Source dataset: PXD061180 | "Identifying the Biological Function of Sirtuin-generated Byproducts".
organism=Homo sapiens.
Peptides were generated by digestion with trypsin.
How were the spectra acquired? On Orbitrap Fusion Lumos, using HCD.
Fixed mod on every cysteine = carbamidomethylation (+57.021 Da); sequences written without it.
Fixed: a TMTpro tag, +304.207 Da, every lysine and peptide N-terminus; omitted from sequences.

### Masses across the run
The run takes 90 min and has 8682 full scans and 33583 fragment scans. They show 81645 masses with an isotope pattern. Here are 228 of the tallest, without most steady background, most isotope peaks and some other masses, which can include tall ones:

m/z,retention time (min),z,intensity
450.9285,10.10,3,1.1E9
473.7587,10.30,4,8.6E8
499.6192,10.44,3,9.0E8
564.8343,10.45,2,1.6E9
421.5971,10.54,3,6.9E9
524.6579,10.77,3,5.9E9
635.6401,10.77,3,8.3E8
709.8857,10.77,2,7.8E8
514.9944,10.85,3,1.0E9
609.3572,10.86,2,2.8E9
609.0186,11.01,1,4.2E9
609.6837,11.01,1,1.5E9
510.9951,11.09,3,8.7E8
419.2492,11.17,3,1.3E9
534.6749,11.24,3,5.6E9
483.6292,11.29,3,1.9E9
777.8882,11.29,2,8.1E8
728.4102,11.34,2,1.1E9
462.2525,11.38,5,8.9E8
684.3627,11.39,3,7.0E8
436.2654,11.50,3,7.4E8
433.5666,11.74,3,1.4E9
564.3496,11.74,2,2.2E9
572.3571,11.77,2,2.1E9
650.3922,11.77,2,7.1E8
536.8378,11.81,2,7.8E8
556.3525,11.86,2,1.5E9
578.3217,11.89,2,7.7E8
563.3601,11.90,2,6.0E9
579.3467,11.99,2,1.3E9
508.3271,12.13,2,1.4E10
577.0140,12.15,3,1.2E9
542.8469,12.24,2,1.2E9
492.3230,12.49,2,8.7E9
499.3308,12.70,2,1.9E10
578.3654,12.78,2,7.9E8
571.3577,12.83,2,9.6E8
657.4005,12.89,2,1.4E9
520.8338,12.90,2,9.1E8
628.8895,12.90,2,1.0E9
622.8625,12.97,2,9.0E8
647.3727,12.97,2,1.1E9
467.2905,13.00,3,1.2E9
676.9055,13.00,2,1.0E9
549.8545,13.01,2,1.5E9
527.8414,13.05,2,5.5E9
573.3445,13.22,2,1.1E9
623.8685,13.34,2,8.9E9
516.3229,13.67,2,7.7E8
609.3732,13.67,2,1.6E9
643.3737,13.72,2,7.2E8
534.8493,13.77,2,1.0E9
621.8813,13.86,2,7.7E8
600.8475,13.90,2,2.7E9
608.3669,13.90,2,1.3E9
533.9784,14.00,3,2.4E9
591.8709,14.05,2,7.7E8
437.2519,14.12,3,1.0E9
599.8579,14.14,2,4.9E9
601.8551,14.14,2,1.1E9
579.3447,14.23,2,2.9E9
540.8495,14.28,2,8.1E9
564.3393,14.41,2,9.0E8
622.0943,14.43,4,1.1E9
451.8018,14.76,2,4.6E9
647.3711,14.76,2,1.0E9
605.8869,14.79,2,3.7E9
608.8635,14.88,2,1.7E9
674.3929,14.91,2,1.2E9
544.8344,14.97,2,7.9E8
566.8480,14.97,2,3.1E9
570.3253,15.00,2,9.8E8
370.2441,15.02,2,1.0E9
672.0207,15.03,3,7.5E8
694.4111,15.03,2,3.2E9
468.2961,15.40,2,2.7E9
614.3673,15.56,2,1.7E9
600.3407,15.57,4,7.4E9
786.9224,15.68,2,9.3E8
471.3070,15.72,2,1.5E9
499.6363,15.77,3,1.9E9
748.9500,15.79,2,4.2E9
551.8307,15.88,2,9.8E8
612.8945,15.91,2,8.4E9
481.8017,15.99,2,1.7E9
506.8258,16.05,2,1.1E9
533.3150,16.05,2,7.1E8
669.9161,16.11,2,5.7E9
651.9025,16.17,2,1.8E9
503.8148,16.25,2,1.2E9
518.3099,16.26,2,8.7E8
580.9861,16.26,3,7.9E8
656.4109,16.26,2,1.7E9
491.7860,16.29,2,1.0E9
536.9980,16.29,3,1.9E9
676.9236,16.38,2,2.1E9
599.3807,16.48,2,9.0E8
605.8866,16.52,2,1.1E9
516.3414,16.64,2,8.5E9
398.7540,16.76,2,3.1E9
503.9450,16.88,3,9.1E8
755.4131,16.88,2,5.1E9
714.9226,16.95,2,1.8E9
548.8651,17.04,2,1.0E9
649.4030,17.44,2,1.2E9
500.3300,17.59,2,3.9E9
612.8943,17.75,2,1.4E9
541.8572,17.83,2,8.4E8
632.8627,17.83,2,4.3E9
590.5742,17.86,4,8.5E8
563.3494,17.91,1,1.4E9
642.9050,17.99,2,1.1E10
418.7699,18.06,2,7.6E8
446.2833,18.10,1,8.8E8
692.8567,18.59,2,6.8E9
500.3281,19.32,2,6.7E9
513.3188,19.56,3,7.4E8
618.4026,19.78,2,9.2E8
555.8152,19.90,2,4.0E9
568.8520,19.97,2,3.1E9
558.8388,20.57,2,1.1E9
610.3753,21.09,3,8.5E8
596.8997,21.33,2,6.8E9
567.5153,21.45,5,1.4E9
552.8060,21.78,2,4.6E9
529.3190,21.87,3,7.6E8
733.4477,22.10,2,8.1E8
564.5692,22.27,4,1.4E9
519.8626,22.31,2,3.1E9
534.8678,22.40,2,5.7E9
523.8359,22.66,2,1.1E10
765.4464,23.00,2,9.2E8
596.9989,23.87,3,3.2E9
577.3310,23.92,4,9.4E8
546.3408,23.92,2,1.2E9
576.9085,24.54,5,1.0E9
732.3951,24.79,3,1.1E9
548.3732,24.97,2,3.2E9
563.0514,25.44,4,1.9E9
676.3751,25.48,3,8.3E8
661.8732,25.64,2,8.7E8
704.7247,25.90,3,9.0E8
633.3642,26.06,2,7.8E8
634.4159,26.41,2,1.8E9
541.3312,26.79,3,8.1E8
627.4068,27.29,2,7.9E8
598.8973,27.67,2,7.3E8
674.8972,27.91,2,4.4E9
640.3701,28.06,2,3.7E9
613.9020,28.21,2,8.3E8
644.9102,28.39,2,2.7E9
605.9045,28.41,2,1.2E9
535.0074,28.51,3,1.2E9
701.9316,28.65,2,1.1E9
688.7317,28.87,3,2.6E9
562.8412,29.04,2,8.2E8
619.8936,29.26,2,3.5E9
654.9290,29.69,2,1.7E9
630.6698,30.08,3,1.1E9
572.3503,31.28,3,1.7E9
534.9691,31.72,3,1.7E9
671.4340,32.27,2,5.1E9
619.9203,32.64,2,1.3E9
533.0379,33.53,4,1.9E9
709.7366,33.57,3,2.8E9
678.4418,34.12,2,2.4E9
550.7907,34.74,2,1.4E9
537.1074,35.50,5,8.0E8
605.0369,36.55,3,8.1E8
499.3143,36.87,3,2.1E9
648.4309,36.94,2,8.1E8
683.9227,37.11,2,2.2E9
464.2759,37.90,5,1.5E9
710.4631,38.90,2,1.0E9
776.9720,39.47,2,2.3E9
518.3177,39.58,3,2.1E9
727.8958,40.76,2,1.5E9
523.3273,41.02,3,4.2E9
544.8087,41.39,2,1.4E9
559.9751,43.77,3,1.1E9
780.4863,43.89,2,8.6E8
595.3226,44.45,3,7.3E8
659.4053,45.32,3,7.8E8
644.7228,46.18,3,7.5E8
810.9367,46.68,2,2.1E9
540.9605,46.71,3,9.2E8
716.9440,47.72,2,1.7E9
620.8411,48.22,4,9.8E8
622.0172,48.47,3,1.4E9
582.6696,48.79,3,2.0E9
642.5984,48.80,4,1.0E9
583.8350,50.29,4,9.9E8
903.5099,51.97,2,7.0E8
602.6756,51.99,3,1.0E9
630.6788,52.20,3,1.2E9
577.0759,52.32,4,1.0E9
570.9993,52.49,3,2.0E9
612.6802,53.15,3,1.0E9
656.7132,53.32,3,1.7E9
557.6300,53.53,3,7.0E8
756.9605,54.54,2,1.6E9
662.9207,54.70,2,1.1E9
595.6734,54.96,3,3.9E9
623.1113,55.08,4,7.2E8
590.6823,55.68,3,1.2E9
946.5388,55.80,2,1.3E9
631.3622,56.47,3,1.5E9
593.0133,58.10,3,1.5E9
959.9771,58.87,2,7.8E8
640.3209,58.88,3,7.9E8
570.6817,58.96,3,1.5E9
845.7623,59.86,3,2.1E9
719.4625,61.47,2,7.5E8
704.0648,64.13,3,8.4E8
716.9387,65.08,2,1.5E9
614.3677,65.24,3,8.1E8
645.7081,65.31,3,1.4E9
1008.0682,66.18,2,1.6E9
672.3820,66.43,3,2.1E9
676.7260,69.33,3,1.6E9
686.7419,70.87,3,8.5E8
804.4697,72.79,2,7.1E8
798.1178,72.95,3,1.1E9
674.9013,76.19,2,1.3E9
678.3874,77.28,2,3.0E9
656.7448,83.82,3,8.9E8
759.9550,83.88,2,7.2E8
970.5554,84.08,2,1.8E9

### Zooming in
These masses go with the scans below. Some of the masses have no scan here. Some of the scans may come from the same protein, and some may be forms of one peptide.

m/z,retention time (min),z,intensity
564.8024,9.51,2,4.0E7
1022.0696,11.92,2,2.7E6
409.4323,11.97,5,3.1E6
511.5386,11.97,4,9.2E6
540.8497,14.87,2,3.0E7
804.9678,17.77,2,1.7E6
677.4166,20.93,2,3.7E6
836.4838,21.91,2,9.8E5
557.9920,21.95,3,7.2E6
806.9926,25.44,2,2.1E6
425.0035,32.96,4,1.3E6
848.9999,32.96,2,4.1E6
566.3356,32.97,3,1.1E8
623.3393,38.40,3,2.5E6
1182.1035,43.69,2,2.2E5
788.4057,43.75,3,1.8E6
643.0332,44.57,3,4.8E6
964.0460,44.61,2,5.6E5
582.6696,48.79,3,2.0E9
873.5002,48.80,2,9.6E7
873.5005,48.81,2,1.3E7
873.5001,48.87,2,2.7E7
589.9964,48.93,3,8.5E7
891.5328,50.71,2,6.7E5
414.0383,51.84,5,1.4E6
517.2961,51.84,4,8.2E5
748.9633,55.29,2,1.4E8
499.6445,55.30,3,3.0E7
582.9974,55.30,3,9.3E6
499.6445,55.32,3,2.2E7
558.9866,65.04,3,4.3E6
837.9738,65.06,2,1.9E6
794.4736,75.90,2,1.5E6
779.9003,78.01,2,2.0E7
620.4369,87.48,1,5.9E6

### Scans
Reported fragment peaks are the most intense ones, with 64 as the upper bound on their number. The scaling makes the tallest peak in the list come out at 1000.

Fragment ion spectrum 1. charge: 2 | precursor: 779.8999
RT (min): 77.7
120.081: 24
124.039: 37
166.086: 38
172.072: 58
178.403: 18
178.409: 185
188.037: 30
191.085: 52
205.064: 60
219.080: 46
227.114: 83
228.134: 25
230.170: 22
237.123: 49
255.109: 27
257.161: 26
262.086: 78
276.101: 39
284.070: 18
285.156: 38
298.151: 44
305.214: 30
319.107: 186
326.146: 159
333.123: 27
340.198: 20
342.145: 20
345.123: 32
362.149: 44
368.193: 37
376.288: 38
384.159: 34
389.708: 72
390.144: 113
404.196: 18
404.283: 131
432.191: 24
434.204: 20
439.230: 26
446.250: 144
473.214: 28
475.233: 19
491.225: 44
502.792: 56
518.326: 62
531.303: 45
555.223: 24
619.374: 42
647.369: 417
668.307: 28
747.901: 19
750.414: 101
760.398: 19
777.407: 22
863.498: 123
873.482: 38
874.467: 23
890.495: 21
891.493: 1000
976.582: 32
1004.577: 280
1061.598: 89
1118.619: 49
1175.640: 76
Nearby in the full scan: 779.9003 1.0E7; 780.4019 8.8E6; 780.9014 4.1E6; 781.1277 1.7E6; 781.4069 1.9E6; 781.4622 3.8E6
Fragment matches: y1 +F 166.086, y2 +A 237.123, y3 +M(+15.99) 384.159, y6 +GGG 555.223, y7 +I 668.307, b1 +V 404.283, b2 +N 518.326, b3 +E 647.369, b5 +MI 891.493, b6 +I 1004.577, b7 +G 1061.598, b8 +G 1118.619, b9 +G 1175.640, y5-CH4SO 434.204, y6-CH4SO 491.225, b4-H2O 760.398, b5-H2O 873.482, b5-NH3 874.467, a1 376.288, a3 619.374, a5 863.498, a6 976.582, p-CH4SO++ 747.901, internal GGG 172.072, internal M(+15.99)A-CO 191.085, internal GM(+15.99) 205.064, internal M(+15.99)A 219.080, internal IGG 228.134, internal GGM(+15.99) 262.086, internal GM(+15.99)A 276.101, internal IGGG 285.156, internal GGGM(+15.99) 319.107, internal GGM(+15.99)A 333.123, imm(F) 120.081, whole tag 305.214
Interpretation: VNEMIIGGGM(+15.99)AF
Conf.: near certain, 99%
Source protein: Phosphoglycerate kinase 1 (PGK1, P00558)

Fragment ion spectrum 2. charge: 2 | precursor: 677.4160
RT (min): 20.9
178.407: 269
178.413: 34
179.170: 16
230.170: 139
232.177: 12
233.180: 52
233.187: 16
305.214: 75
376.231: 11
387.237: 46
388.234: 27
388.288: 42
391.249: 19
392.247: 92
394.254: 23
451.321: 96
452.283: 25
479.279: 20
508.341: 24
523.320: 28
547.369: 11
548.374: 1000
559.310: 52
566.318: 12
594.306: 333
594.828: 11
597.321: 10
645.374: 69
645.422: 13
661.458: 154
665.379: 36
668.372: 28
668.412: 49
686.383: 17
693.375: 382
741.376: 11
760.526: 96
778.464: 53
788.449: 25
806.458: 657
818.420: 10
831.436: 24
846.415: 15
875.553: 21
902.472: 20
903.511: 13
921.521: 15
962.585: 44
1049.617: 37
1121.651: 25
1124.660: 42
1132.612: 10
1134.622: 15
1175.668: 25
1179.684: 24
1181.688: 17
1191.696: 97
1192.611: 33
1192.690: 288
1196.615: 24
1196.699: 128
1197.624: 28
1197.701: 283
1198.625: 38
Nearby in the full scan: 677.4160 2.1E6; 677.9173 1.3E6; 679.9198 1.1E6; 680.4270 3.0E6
Fragment matches: y1 +K 451.321, y2 +P 548.374, y3 +L 661.458, y4 +V 760.526, y5 +D 875.553, y6 +S 962.585, b1 +S 392.247, b2 +S 479.279, b3 +D 594.306, b4 +V 693.375, b5 +L 806.458, b6 +P 903.511, b5-H2O 788.449, a4 665.379, a5 778.464, p-H2O++ 668.412, whole tag 305.214
Interpretation: SSDVLPK
Conf.: near certain, 99%
Source protein: Keratin, type II cytoskeletal 8 (KRT8, P05787) (or a close relative)

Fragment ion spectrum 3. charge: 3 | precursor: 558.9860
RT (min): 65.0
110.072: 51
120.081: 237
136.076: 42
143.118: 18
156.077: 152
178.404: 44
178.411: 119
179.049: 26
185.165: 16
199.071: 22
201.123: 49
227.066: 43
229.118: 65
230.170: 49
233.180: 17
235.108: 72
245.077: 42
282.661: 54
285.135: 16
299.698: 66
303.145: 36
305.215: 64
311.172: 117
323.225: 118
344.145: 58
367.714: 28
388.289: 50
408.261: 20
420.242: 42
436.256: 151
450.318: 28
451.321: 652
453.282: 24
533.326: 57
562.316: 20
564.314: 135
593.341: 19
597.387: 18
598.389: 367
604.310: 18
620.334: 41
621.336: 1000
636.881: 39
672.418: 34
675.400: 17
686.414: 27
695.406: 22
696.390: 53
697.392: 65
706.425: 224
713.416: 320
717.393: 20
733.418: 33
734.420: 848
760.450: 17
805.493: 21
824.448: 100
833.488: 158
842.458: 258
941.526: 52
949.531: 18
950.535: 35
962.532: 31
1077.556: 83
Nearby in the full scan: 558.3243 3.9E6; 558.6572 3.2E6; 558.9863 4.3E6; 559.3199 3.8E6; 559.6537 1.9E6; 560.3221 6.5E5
Fragment matches: y1 +K 451.321, y2 +F 598.389, y2++ 299.698, y3 +D 713.416, y4 +E 842.458, y5 +V 941.526, b1 +M 436.256, b2 +Q 564.314, b3 +G 621.336, b4 +L 734.420, b5 +V 833.488, b6 +E 962.532, b7 +D 1077.556, y3-H2O 695.406, y3-NH3 696.390, y4-H2O 824.448, b3-NH3 604.310, b4-NH3 717.393, a1 408.261, a3 593.341, a4 706.425, a5 805.493, internal VE-CO 201.123, internal ED-H2O 227.066, internal VE 229.118, internal ED 245.077, internal VED 344.145, imm(F) 120.081, whole tag 305.215
Interpretation: MQGLVEDFK
Conf.: near certain, 99%
Source protein: Keratin, type II cytoskeletal 8 (KRT8, P05787) (or a close relative)

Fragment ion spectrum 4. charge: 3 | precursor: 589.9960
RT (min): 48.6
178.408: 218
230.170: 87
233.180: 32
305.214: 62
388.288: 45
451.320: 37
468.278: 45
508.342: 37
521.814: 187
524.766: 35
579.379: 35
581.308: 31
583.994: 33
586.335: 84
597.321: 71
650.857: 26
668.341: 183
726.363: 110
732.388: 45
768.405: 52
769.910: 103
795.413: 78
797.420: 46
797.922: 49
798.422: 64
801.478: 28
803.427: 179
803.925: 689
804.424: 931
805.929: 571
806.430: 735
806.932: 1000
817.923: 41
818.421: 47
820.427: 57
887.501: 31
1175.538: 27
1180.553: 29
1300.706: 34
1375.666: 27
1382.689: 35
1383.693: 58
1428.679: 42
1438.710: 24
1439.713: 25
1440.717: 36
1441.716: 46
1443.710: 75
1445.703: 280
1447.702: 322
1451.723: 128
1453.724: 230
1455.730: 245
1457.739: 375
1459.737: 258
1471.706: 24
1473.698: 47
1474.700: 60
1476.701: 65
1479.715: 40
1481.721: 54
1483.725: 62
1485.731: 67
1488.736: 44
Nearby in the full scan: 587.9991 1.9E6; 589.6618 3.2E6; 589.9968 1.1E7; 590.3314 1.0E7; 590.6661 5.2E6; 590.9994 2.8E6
Fragment matches: no assignments
Interpretation: not identified

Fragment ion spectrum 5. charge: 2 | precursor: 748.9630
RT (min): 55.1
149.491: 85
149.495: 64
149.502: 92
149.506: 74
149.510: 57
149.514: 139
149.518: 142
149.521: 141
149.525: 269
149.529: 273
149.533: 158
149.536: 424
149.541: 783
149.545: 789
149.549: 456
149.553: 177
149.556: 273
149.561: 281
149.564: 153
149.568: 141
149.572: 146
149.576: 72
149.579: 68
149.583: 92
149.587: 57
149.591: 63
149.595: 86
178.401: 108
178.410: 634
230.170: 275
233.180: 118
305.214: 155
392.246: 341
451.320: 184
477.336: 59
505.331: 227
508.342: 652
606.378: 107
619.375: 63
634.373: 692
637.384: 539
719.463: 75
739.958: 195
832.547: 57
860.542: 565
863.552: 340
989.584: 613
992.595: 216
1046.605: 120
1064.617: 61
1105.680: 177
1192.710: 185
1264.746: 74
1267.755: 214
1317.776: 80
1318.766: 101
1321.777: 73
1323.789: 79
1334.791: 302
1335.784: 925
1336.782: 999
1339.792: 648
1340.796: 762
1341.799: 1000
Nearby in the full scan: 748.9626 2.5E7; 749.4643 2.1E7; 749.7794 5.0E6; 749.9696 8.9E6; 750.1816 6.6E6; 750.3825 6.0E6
Fragment matches: y1 +K 451.320, y2 +G 508.342, y3 +E 637.384, y5 +LL 863.552, y6 +E 992.595, y7 +L 1105.680, b1 +S 392.246, b2 +L 505.331, b3 +E 634.373, b5 +LL 860.542, b6 +E 989.584, b7 +G 1046.605, y3-H2O 619.375, a2 477.336, a3 606.378, a5 832.547, p-H2O++ 739.958, whole tag 305.214
Interpretation: SLELLEGK
Conf.: near certain, 99%
Source protein: Phosphoglycerate kinase 1 (PGK1, P00558) (or a close relative)

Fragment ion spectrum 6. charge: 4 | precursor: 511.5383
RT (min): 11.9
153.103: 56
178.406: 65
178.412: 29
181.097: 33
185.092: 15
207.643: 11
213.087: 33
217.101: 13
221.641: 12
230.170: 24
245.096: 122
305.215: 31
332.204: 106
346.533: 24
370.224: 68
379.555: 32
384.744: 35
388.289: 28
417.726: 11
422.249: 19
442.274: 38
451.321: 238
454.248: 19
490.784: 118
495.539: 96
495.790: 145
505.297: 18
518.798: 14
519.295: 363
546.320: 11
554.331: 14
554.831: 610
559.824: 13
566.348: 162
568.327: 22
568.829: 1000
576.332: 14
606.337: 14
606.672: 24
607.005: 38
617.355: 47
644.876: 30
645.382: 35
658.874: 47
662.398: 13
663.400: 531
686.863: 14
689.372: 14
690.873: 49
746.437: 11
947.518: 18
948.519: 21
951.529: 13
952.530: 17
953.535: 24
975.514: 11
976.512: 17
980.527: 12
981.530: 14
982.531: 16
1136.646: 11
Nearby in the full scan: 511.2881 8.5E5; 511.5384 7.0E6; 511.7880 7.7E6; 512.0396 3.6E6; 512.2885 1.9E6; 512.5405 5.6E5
Fragment matches: y1 +K 451.321, y2 +D 566.348, y3 +P 663.400, y3++ 332.204, y5++ +PM(+15.99) 454.248, b1 +H 442.274, b1++ 221.641, b4++ +LGR 384.744, b6++ +PD 490.784, b7++ +G 519.295, b7+++ 346.533, b8 +V 1136.646, b8++ 568.829, b8+++ 379.555, b9++ +P 617.355, b10++ +M(+15.99) 690.873, y4-CH4SO 746.437, y5-CH4SO++ 422.249, b8-H2O++ 559.824, p-CH4SO++++ 495.539, internal PD-CO 185.092, internal PD 213.087, internal PM(+15.99)-CO 217.101, internal PM(+15.99) 245.096, whole tag 305.215, p-CH4SO++++ M+1 495.790
Interpretation: HLGRPDGVPM(+15.99)PDK
Conf.: near certain, 99%
Source protein: Phosphoglycerate kinase 1 (PGK1, P00558) (or a close relative)

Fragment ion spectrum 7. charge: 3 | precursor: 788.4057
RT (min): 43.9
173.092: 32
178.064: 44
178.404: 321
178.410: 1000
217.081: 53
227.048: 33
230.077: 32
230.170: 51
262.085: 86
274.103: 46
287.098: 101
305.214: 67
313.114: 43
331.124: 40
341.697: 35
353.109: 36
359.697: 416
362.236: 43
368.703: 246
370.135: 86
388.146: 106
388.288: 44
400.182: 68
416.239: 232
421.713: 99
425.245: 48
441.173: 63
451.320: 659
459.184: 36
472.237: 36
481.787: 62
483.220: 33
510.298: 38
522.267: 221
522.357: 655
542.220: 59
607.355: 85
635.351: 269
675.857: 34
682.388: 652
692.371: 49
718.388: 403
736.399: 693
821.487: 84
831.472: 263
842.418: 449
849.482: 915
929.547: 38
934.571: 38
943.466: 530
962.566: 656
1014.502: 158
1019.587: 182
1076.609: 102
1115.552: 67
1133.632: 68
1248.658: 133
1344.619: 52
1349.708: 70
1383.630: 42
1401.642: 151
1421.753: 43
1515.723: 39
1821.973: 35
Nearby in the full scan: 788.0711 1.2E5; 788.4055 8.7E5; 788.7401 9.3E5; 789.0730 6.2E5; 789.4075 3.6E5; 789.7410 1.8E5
Fragment matches: y1 +K 451.320, y2 +A 522.357, y3 +C 682.388, y3++ 341.697, y4 +C 842.418, y4++ 421.713, y5 +T 943.466, y5++ 472.237, y6 +A 1014.502, y7 +T 1115.552, y10 +GGD 1344.619, y11 +G 1401.642, b1 +G 362.236, b2 +C 522.267, b3 +I 635.351, b4 +T 736.399, b5 +I 849.482, b6 +I 962.566, b7 +G 1019.587, b8 +G 1076.609, b9 +G 1133.632, b10 +D 1248.658, b11 +T 1349.708, y11-H2O 1383.630, b4-H2O 718.388, b5-H2O 831.472, a3 607.355, a5 821.487, a6 934.571, internal TA 173.092, internal DT 217.081, internal GGD 230.077, internal TC 262.085, internal GDT 274.103, internal GGGD 287.098, internal GGDT 331.124, whole tag 305.214
Interpretation: GCITIIGGGDTATCCAK
Conf.: near certain, 99%
Source protein: Phosphoglycerate kinase 1 (PGK1, P00558)

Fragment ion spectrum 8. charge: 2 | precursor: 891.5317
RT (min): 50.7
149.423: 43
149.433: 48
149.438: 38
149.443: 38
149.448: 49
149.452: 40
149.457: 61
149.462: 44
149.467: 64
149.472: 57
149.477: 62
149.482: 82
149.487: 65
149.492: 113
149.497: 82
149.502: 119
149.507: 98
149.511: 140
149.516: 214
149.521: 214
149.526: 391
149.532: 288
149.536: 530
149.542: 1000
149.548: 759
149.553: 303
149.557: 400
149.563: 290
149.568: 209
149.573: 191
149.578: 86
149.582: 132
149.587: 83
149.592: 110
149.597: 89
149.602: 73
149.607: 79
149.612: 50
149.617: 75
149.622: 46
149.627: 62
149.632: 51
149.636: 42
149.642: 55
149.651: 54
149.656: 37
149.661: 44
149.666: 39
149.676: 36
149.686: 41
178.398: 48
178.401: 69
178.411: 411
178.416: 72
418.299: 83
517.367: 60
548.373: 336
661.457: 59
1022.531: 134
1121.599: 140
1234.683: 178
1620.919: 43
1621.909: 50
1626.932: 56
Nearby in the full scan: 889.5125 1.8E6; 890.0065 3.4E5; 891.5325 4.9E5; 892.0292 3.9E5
Relative to scan 2, the neutral mass is about 428.23 Da heavier. Recurring here: scan 2's y2 and y3. Moved by the same mass: that scan's b3 to 1022.531 (b7 here), b4 to 1121.599 (b8 here), b5 to 1234.683 (b9 here).
Fragment matches: y2 +PK 548.373, y3 +L 661.457, b1 +L 418.299, b2 +V 517.367, b7 1022.531, b8 +V 1121.599, b9 +L 1234.683
Interpretation: LVSESSDVLPK
Conf.: very likely, 90%
Source protein: Keratin, type II cytoskeletal 8 (KRT8, P05787) (or a close relative)

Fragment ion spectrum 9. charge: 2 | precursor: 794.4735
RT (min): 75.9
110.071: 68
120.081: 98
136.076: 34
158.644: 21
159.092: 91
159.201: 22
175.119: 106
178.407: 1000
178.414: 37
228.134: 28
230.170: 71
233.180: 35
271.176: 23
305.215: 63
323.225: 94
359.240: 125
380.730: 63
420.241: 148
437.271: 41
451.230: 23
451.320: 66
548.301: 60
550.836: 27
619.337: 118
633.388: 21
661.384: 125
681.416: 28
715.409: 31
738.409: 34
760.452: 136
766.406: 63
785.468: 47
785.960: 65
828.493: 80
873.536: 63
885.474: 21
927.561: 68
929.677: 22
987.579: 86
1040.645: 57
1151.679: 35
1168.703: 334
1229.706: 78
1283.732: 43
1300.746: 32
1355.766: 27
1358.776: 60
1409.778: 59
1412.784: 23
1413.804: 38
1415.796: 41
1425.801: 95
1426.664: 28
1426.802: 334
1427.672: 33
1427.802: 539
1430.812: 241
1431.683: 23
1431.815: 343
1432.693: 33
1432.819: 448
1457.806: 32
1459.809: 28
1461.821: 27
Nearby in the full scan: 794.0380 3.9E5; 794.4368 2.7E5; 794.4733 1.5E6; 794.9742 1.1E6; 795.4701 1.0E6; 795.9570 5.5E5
Fragment matches: y1 +R 175.119, y3 +AL 359.240, y6 +NIE 715.409, y7 +L 828.493, y8 +V 927.561, y9 +L 1040.645, y10 +Q 1168.703, b1 +D 420.241, b2 +Q 548.301, b3 +L 661.384, b4 +V 760.452, b5 +L 873.536, b6 +N 987.579, b8 +IE 1229.706, b9 +A 1300.746, y2-NH3 271.176, y10-NH3 1151.679, a3 633.388, p-H2O++ 785.468, p-NH3++ 785.960, whole tag 305.215
Interpretation: DQLVLNIEALR
Conf.: near certain, 99%
Source protein: Liprin-alpha-1 (PPFIA1, Q13136)

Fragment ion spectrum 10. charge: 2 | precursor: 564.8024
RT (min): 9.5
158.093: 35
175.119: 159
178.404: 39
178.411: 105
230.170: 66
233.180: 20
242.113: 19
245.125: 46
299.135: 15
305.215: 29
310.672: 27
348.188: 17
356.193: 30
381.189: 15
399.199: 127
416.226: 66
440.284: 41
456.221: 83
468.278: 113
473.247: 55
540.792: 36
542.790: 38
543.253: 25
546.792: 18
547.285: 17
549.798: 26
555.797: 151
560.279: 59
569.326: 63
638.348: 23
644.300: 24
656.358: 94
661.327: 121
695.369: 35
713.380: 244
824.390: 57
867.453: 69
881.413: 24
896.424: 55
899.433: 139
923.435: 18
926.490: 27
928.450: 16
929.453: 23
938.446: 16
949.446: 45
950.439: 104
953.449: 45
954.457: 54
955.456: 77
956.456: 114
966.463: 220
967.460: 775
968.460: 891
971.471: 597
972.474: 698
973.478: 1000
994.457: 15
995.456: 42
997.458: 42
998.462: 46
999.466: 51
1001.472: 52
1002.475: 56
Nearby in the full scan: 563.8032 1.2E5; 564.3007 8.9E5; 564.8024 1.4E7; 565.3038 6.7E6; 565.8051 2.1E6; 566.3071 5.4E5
Fragment matches: y1 +R 175.119, y4 +PGS 416.226, y5 +G 473.247, y6 +S 560.279, y7 +T 661.327, b1 +Y 468.278, b2 +T 569.326, b3 +S 656.358, b4 +G 713.380, b6 +PG 867.453, y1-NH3 158.093, y2-NH3 245.125, y4-NH3 399.199, y5-NH3 456.221, y6-NH3 543.253, y7-NH3 644.300, b3-H2O 638.348, b4-H2O 695.369, a1 440.284, p-H2O++ 555.797, internal SGP 242.113, internal SGPG 299.135, whole tag 305.215
Interpretation: YTSGPGSR
Conf.: near certain, 99%
Source protein: Keratin, type II cytoskeletal 8 (KRT8, P05787) (or a close relative)

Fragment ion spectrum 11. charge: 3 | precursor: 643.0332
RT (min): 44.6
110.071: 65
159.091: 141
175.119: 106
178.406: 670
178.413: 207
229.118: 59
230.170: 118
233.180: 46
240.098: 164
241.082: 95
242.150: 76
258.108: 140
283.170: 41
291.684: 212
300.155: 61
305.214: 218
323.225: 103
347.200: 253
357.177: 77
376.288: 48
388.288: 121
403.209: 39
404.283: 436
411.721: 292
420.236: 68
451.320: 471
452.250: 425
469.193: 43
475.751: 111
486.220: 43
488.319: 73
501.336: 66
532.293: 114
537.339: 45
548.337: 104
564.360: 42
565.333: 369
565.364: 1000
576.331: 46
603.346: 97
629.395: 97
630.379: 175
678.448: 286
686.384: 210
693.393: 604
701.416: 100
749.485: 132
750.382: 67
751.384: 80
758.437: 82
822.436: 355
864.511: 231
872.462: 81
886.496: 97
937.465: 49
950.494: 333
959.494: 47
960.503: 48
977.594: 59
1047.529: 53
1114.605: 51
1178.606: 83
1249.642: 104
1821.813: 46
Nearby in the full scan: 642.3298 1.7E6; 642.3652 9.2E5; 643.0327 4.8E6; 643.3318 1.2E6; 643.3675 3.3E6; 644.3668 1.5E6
Fragment matches: y1 +K 451.320, y2 +N 565.364, y3 +I 678.448, y4 +A 749.485, y5 +D 864.511, y6 +L 977.594, b1 +M(+15.99) 452.250, b2 +L 565.333, b3 +Q 693.393, b4 +E 822.436, b5 +Q 950.494, b7 +LD 1178.606, b8 +A 1249.642, y2-NH3 548.337, b2-CH4SO 501.336, b3-CH4SO 629.395, b4-CH4SO 758.437, b5-CH4SO 886.496, b7-CH4SO 1114.605, a2 537.339, internal LD 229.118, internal QE-H2O 240.098, internal LQ 242.150, internal QE 258.108, internal LDA 300.155, internal QLD 357.177, internal EQLD 486.220, whole tag 305.214
Interpretation: M(+15.99)LQEQLDAINK
Conf.: near certain, 99%
Source protein: Liprin-alpha-1 (PPFIA1, Q13136) (or a close relative)

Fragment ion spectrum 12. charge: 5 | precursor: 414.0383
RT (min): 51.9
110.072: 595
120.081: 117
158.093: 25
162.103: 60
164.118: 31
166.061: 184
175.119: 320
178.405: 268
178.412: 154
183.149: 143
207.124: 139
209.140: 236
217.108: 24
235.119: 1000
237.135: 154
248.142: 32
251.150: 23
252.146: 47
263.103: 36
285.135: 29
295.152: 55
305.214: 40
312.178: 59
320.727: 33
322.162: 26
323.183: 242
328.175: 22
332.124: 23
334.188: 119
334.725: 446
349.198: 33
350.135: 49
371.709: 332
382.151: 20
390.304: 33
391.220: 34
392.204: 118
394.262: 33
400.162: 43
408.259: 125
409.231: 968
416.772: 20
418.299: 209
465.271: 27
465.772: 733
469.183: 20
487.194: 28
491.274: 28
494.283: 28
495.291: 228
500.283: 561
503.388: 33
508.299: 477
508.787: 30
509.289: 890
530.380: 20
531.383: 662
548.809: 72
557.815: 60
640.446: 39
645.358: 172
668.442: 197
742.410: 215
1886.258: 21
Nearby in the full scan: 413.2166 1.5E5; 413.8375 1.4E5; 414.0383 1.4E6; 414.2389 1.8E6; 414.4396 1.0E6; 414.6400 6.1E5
Fragment matches: y1 +R 175.119, y2 +H 312.178, y3 +P 409.231, y4 +V 508.299, y5 +H 645.358, y5++ 323.183, y6 +P 742.410, y6++ 371.709, y6+++ 248.142, b1 +L 418.299, b2 +L 531.383, b3 +H 668.442, b3++ 334.725, b4++ +F 408.259, b5++ +D 465.772, b6++ +S 509.289, b7++ +P 557.815, y1-NH3 158.093, y2-NH3 295.152, y3-H2O 391.220, y3-NH3 392.204, y4-NH3 491.274, b6-H2O++ 500.283, b7-H2O++ 548.809, a1 390.304, a2 503.388, a3 640.446, internal PH-CO 207.124, internal HV-CO 209.140, internal PH 235.119, internal HV 237.135, internal LH 251.150, internal FD 263.103, internal HF 285.135, internal FDS-H2O 332.124, internal PHV 334.188, internal FDS 350.135, internal HFD 400.162, internal HFDS 487.194, imm(H) 110.072, imm(F) 120.081, whole tag 305.214
Interpretation: LLHFDSPPIPHVPHR
Conf.: near certain, 99%
Source protein: Tubulin-specific chaperone D (TBCD, Q9BTW9)

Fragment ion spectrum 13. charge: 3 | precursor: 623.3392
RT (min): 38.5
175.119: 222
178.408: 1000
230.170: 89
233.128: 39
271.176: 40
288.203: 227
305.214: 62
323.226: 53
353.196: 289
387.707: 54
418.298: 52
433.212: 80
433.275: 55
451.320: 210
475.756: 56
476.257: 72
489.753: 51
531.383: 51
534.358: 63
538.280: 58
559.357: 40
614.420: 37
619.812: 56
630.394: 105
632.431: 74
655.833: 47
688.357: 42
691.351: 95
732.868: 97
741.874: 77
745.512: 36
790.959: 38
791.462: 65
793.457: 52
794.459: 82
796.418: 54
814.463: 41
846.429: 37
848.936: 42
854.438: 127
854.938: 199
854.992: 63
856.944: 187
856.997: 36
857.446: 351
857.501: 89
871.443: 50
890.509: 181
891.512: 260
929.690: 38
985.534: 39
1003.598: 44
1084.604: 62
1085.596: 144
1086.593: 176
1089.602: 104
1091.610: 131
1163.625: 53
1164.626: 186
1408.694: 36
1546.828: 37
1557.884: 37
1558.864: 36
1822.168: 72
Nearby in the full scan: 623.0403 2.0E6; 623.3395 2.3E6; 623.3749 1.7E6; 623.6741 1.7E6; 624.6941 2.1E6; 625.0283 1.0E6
Fragment matches: y1 +R 175.119, y2 +L 288.203, y5 +ATV 559.357, y6 +A 630.394, y7 +Y 793.457, y8 +P 890.509, y9 +L 1003.598, y10 +C 1163.625, b3++ +RED 353.196, b4++ +C 433.212, b5++ +L 489.753, b6++ +P 538.280, b7++ +Y 619.812, y2-NH3 271.176, b3-NH3 688.357, whole tag 305.214
Interpretation: REDCLPYAATVLR
Conf.: near certain, 99%
Source protein: Tubulin-specific chaperone D (TBCD, Q9BTW9)

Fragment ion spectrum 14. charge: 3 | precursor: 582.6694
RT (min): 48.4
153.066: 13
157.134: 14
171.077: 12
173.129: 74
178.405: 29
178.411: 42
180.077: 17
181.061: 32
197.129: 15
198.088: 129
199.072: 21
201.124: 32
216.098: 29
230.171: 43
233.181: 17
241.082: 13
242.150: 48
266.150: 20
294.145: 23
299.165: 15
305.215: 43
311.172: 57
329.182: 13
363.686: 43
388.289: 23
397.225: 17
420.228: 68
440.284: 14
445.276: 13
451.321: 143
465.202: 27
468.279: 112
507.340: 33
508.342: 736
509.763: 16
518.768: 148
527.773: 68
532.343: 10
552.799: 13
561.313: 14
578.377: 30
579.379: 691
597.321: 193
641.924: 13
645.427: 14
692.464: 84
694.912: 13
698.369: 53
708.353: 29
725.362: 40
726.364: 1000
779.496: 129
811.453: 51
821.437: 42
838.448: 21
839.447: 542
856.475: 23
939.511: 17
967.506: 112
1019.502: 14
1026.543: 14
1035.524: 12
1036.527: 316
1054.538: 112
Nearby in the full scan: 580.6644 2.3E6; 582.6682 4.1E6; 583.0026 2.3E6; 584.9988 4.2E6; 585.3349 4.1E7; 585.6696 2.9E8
Fragment matches: y1 +K 451.321, y2 +G 508.342, y3 +A 579.379, y4 +L 692.464, y5 +S 779.496, b1 +Y 468.279, b2 +E 597.321, b3 +E 726.364, b4 +L 839.447, b5 +Q 967.506, b6 +S 1054.538, y6-H2O++ 445.276, b3-H2O 708.353, b4-H2O 821.437, b6-H2O 1036.527, a1 440.284, a3 698.369, a4 811.453, a5 939.511, a6 1026.543, internal SL-CO 173.129, internal QS-H2O 198.088, internal SL 201.124, internal QS 216.098, internal LQ 242.150, internal LQS-H2O 311.172, internal LQS 329.182, whole tag 305.215
Interpretation: YEELQSLAGK
Conf.: near certain, 99%
Source protein: Keratin, type II cytoskeletal 8 (KRT8, P05787) (or a close relative)

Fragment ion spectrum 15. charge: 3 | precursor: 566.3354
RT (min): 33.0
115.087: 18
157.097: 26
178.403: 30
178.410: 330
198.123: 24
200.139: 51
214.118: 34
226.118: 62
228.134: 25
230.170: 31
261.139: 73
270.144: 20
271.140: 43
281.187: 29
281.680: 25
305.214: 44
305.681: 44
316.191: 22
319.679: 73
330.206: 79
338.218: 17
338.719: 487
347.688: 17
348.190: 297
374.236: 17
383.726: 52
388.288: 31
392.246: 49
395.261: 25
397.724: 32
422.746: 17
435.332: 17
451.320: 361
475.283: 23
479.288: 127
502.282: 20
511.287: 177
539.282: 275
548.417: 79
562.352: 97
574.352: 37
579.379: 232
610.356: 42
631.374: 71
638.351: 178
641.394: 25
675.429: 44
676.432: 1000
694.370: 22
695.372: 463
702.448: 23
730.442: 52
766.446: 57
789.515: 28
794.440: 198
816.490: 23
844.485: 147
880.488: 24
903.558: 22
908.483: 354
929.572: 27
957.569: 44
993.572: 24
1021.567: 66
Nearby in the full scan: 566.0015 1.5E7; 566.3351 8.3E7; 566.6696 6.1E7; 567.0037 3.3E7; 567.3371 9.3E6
Fragment matches: y1 +K 451.320, y2 +Q 579.379, y3 +P 676.432, y3++ 338.719, y4 +L 789.515, y4++ 395.261, y5 +N 903.558, b1 +S 392.246, b2 +M(+15.99) 539.282, b3 +V 638.351, b4 +G 695.372, b5 +V 794.440, b6 +N 908.483, b7 +L 1021.567, y2-NH3 562.352, y2-NH3++ 281.680, y3-NH3++ 330.206, b2-CH4SO 475.283, b3-CH4SO 574.352, b4-CH4SO 631.374, b5-CH4SO 730.442, b6-CH4SO 844.485, b7-CH4SO 957.569, a2 511.287, a3 610.356, a5 766.446, a6 880.488, a7 993.572, internal VG 157.097, internal PQ-CO 198.123, internal NL-CO 200.139, internal VN 214.118, internal PQ 226.118, internal NL 228.134, internal GVN 271.140, whole tag 305.214
Interpretation: SM(+15.99)VGVNLPQK
Conf.: near certain, 99%
Source protein: Phosphoglycerate kinase 1 (PGK1, P00558)

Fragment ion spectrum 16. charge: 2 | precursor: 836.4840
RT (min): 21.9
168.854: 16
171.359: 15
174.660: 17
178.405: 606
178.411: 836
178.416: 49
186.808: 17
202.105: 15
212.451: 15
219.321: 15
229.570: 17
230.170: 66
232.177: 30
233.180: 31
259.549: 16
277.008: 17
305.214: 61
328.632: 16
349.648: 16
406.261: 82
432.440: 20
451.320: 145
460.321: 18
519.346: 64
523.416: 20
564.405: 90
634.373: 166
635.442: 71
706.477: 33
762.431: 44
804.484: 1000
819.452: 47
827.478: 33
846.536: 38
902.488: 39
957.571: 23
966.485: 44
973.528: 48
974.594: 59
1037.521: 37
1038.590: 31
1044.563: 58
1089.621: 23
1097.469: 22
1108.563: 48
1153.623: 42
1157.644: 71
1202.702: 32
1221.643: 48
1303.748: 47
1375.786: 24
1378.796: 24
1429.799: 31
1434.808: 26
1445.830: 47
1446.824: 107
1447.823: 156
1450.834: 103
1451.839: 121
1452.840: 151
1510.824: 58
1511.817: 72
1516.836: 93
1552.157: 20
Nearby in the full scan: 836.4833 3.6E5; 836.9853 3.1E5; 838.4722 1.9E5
Fragment matches: y1 +K 451.320, y2 +L 564.405, y3 +A 635.442, y4 +A 706.477, y7 +QGM(+15.99) 1038.590, y8 +D 1153.623, b1 +T 406.261, b2 +I 519.346, b3 +D 634.373, b4 +Q 762.431, b5 +G 819.452, b6 +M(+15.99) 966.485, b7 +A 1037.521, b8 +A 1108.563, b9 +L 1221.643, y6-CH4SO 846.536, y7-CH4SO 974.594, y8-CH4SO 1089.621, y9-CH4SO 1202.702, b6-CH4SO 902.488, b7-CH4SO 973.528, b8-CH4SO 1044.563, b9-CH4SO 1157.644, p-CH4SO++ 804.484, p-H2O++ 827.478, whole tag 305.214
Interpretation: TIDQGM(+15.99)AALK
Conf.: near certain, 99%
Source protein: YTH domain-containing family protein 2 (YTHDF2, Q9Y5A9)

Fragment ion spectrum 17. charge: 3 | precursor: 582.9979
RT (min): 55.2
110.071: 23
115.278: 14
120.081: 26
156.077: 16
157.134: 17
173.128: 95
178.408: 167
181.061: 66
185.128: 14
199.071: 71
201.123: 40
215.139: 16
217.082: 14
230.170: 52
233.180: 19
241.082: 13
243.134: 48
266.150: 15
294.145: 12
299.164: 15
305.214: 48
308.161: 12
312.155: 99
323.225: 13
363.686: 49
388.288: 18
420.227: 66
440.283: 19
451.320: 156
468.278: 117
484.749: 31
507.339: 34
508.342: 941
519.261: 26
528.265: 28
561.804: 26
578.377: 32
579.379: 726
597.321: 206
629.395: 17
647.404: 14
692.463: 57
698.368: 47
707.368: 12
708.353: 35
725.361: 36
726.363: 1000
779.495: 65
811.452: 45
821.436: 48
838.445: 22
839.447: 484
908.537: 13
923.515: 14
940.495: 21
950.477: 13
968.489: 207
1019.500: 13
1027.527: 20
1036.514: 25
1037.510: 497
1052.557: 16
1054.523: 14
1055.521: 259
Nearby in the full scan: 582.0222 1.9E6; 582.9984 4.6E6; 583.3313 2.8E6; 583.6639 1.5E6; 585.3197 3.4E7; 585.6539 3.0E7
Compared with scan 14, this peptide measures about 0.99 Da heavier. Recurring here: scan 14's b2, b3, b4, y1, y2, y3, y4 and y5. Moved by the same mass: that scan's b5 to 968.489, b6 to 1055.521.
Fragment matches: y1 +K 451.320, y2 +G 508.342, y3 +A 579.379, y4 +L 692.463, y5 +S 779.495, y6 +Q(+0.98) 908.537, b1 +Y 468.278, b2 +E 597.321, b3 +E 726.363, b4 +L 839.447, b5 +Q(+0.98) 968.489, b6 +S 1055.521, b3-H2O 708.353, b4-H2O 821.436, b5-H2O 950.477, b6-H2O 1037.510, a1 440.283, a3 698.368, a4 811.452, a5 940.495, a6 1027.527, internal LA-CO 157.134, internal SL-CO 173.128, internal LA 185.128, internal Q(+0.98)S-H2O 199.071, internal SL 201.123, internal EL-CO 215.139, internal Q(+0.98)S 217.082, internal EL 243.134, whole tag 305.214
Interpretation: YEELQ(+0.98)SLAGK
Conf.: near certain, 99%
Source protein: Keratin, type II cytoskeletal 8 (KRT8, P05787) (or a close relative)

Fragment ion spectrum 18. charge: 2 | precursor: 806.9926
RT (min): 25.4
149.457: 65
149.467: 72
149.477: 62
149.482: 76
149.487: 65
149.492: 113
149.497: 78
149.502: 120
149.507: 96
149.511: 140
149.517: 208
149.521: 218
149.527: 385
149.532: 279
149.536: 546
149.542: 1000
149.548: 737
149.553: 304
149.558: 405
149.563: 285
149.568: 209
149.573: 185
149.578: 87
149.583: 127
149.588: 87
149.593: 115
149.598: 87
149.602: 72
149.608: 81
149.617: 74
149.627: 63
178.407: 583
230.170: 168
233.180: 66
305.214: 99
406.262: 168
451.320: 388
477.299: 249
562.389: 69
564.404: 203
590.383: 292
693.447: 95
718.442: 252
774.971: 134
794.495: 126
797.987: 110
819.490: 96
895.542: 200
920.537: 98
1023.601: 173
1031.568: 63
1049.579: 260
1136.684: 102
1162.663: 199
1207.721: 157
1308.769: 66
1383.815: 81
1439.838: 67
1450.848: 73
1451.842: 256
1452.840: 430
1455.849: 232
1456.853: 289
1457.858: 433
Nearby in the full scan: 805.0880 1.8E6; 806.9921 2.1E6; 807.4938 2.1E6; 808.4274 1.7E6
Fragment matches: y1 +K 451.320, y2 +I 564.404, y3 +E 693.447, y4 +T 794.495, y5 +T 895.542, y6 +Q 1023.601, y7 +I 1136.684, y8 +A 1207.721, b1 +T 406.262, b2 +A 477.299, b3 +I 590.383, b4 +Q 718.442, b5 +T 819.490, b6 +T 920.537, b7 +E 1049.579, b8 +I 1162.663, b7-H2O 1031.568, a3 562.389, p-H2O++ 797.987, whole tag 305.214
Interpretation: TAIQTTEIK
Conf.: near certain, 99%
Source protein: Utrophin (UTRN, P46939)

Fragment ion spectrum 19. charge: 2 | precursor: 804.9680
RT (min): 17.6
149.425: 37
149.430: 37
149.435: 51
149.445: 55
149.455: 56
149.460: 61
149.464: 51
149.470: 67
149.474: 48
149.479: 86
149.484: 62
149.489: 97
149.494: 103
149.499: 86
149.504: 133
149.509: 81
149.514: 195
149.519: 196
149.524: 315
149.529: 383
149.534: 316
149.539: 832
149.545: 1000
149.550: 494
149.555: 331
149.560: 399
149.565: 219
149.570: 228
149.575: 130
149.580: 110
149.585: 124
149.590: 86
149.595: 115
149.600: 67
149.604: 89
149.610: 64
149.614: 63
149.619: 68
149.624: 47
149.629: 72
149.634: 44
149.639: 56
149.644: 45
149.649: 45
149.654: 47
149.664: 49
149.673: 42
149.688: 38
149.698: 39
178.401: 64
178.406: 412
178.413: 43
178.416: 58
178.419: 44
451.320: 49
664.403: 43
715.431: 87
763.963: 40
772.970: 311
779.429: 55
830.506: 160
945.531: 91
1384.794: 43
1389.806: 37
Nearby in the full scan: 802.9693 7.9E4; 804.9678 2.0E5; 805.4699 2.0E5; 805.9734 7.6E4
Fragment matches: no assignments
Interpretation: no reliable match

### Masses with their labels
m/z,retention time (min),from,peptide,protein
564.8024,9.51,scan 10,YTSGPGSR,KRT8 (or a close relative)
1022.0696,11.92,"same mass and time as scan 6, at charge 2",HLGRPDGVPM(+15.99)PDK,PGK1 (or a close relative)
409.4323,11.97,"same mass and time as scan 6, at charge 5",HLGRPDGVPM(+15.99)PDK,PGK1 (or a close relative)
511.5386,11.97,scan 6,HLGRPDGVPM(+15.99)PDK,PGK1 (or a close relative)
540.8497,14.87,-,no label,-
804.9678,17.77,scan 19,no label,-
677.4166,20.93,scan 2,SSDVLPK,KRT8 (or a close relative)
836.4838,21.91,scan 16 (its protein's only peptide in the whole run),TIDQGM(+15.99)AALK,YTHDF2 (rests on one peptide)
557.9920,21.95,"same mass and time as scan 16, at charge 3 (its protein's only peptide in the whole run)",TIDQGM(+15.99)AALK,YTHDF2 (rests on one peptide)
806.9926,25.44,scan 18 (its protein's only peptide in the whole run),TAIQTTEIK,UTRN (rests on one peptide)
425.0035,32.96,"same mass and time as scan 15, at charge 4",SM(+15.99)VGVNLPQK,PGK1
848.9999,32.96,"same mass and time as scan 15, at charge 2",SM(+15.99)VGVNLPQK,PGK1
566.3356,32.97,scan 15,SM(+15.99)VGVNLPQK,PGK1
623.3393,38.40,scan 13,REDCLPYAATVLR,TBCD
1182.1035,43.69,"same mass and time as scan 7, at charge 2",GCITIIGGGDTATCCAK,PGK1
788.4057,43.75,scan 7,GCITIIGGGDTATCCAK,PGK1
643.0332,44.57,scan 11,M(+15.99)LQEQLDAINK,PPFIA1 (or a close relative)
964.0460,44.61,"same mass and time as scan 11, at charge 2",M(+15.99)LQEQLDAINK,PPFIA1 (or a close relative)
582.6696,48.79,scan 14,YEELQSLAGK,KRT8 (or a close relative)
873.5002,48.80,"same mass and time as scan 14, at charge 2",YEELQSLAGK,KRT8 (or a close relative)
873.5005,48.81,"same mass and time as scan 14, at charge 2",YEELQSLAGK,KRT8 (or a close relative)
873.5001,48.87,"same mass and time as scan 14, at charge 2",YEELQSLAGK,KRT8 (or a close relative)
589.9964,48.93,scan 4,no label,-
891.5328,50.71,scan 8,LVSESSDVLPK,KRT8 (or a close relative)
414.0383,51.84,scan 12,LLHFDSPPIPHVPHR,TBCD
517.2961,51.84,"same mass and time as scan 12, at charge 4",LLHFDSPPIPHVPHR,TBCD
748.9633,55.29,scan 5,SLELLEGK,PGK1 (or a close relative)
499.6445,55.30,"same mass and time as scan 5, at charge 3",SLELLEGK,PGK1 (or a close relative)
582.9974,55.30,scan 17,YEELQ(+0.98)SLAGK,KRT8 (or a close relative)
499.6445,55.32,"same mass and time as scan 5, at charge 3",SLELLEGK,PGK1 (or a close relative)
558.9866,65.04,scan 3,MQGLVEDFK,KRT8 (or a close relative)
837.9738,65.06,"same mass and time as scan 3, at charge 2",MQGLVEDFK,KRT8 (or a close relative)
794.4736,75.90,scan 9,DQLVLNIEALR,PPFIA1
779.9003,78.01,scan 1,VNEMIIGGGM(+15.99)AF,PGK1
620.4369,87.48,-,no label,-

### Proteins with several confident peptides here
- Scans 1, 5, 6, 7 and 15: 5 peptides of Phosphoglycerate kinase 1 (PGK1, P00558). These scans cover residues 63-75, 175-184, 231-242, 366-382 and 399-406 of its 417 residues. 2 of the peptides could also come from a close relative.
- Scans 2, 3, 8, 10, 14 and 17: 5 peptides of Keratin, type II cytoskeletal 8 (KRT8, P05787). These scans cover residues 25-32, 168-176, 286-295 and 473-483 of its 483 residues. 1 of the peptides could also come from a close relative.
- Scans 9 and 11: 2 peptides of Liprin-alpha-1 (PPFIA1, Q13136). These scans cover residues 498-508 and 631-641 of its 1202 residues. 1 of the peptides could also come from a close relative.
- Scans 12 and 13: 2 peptides of Tubulin-specific chaperone D (TBCD, Q9BTW9). These scans cover residues 266-278 and 928-942 of its 1192 residues.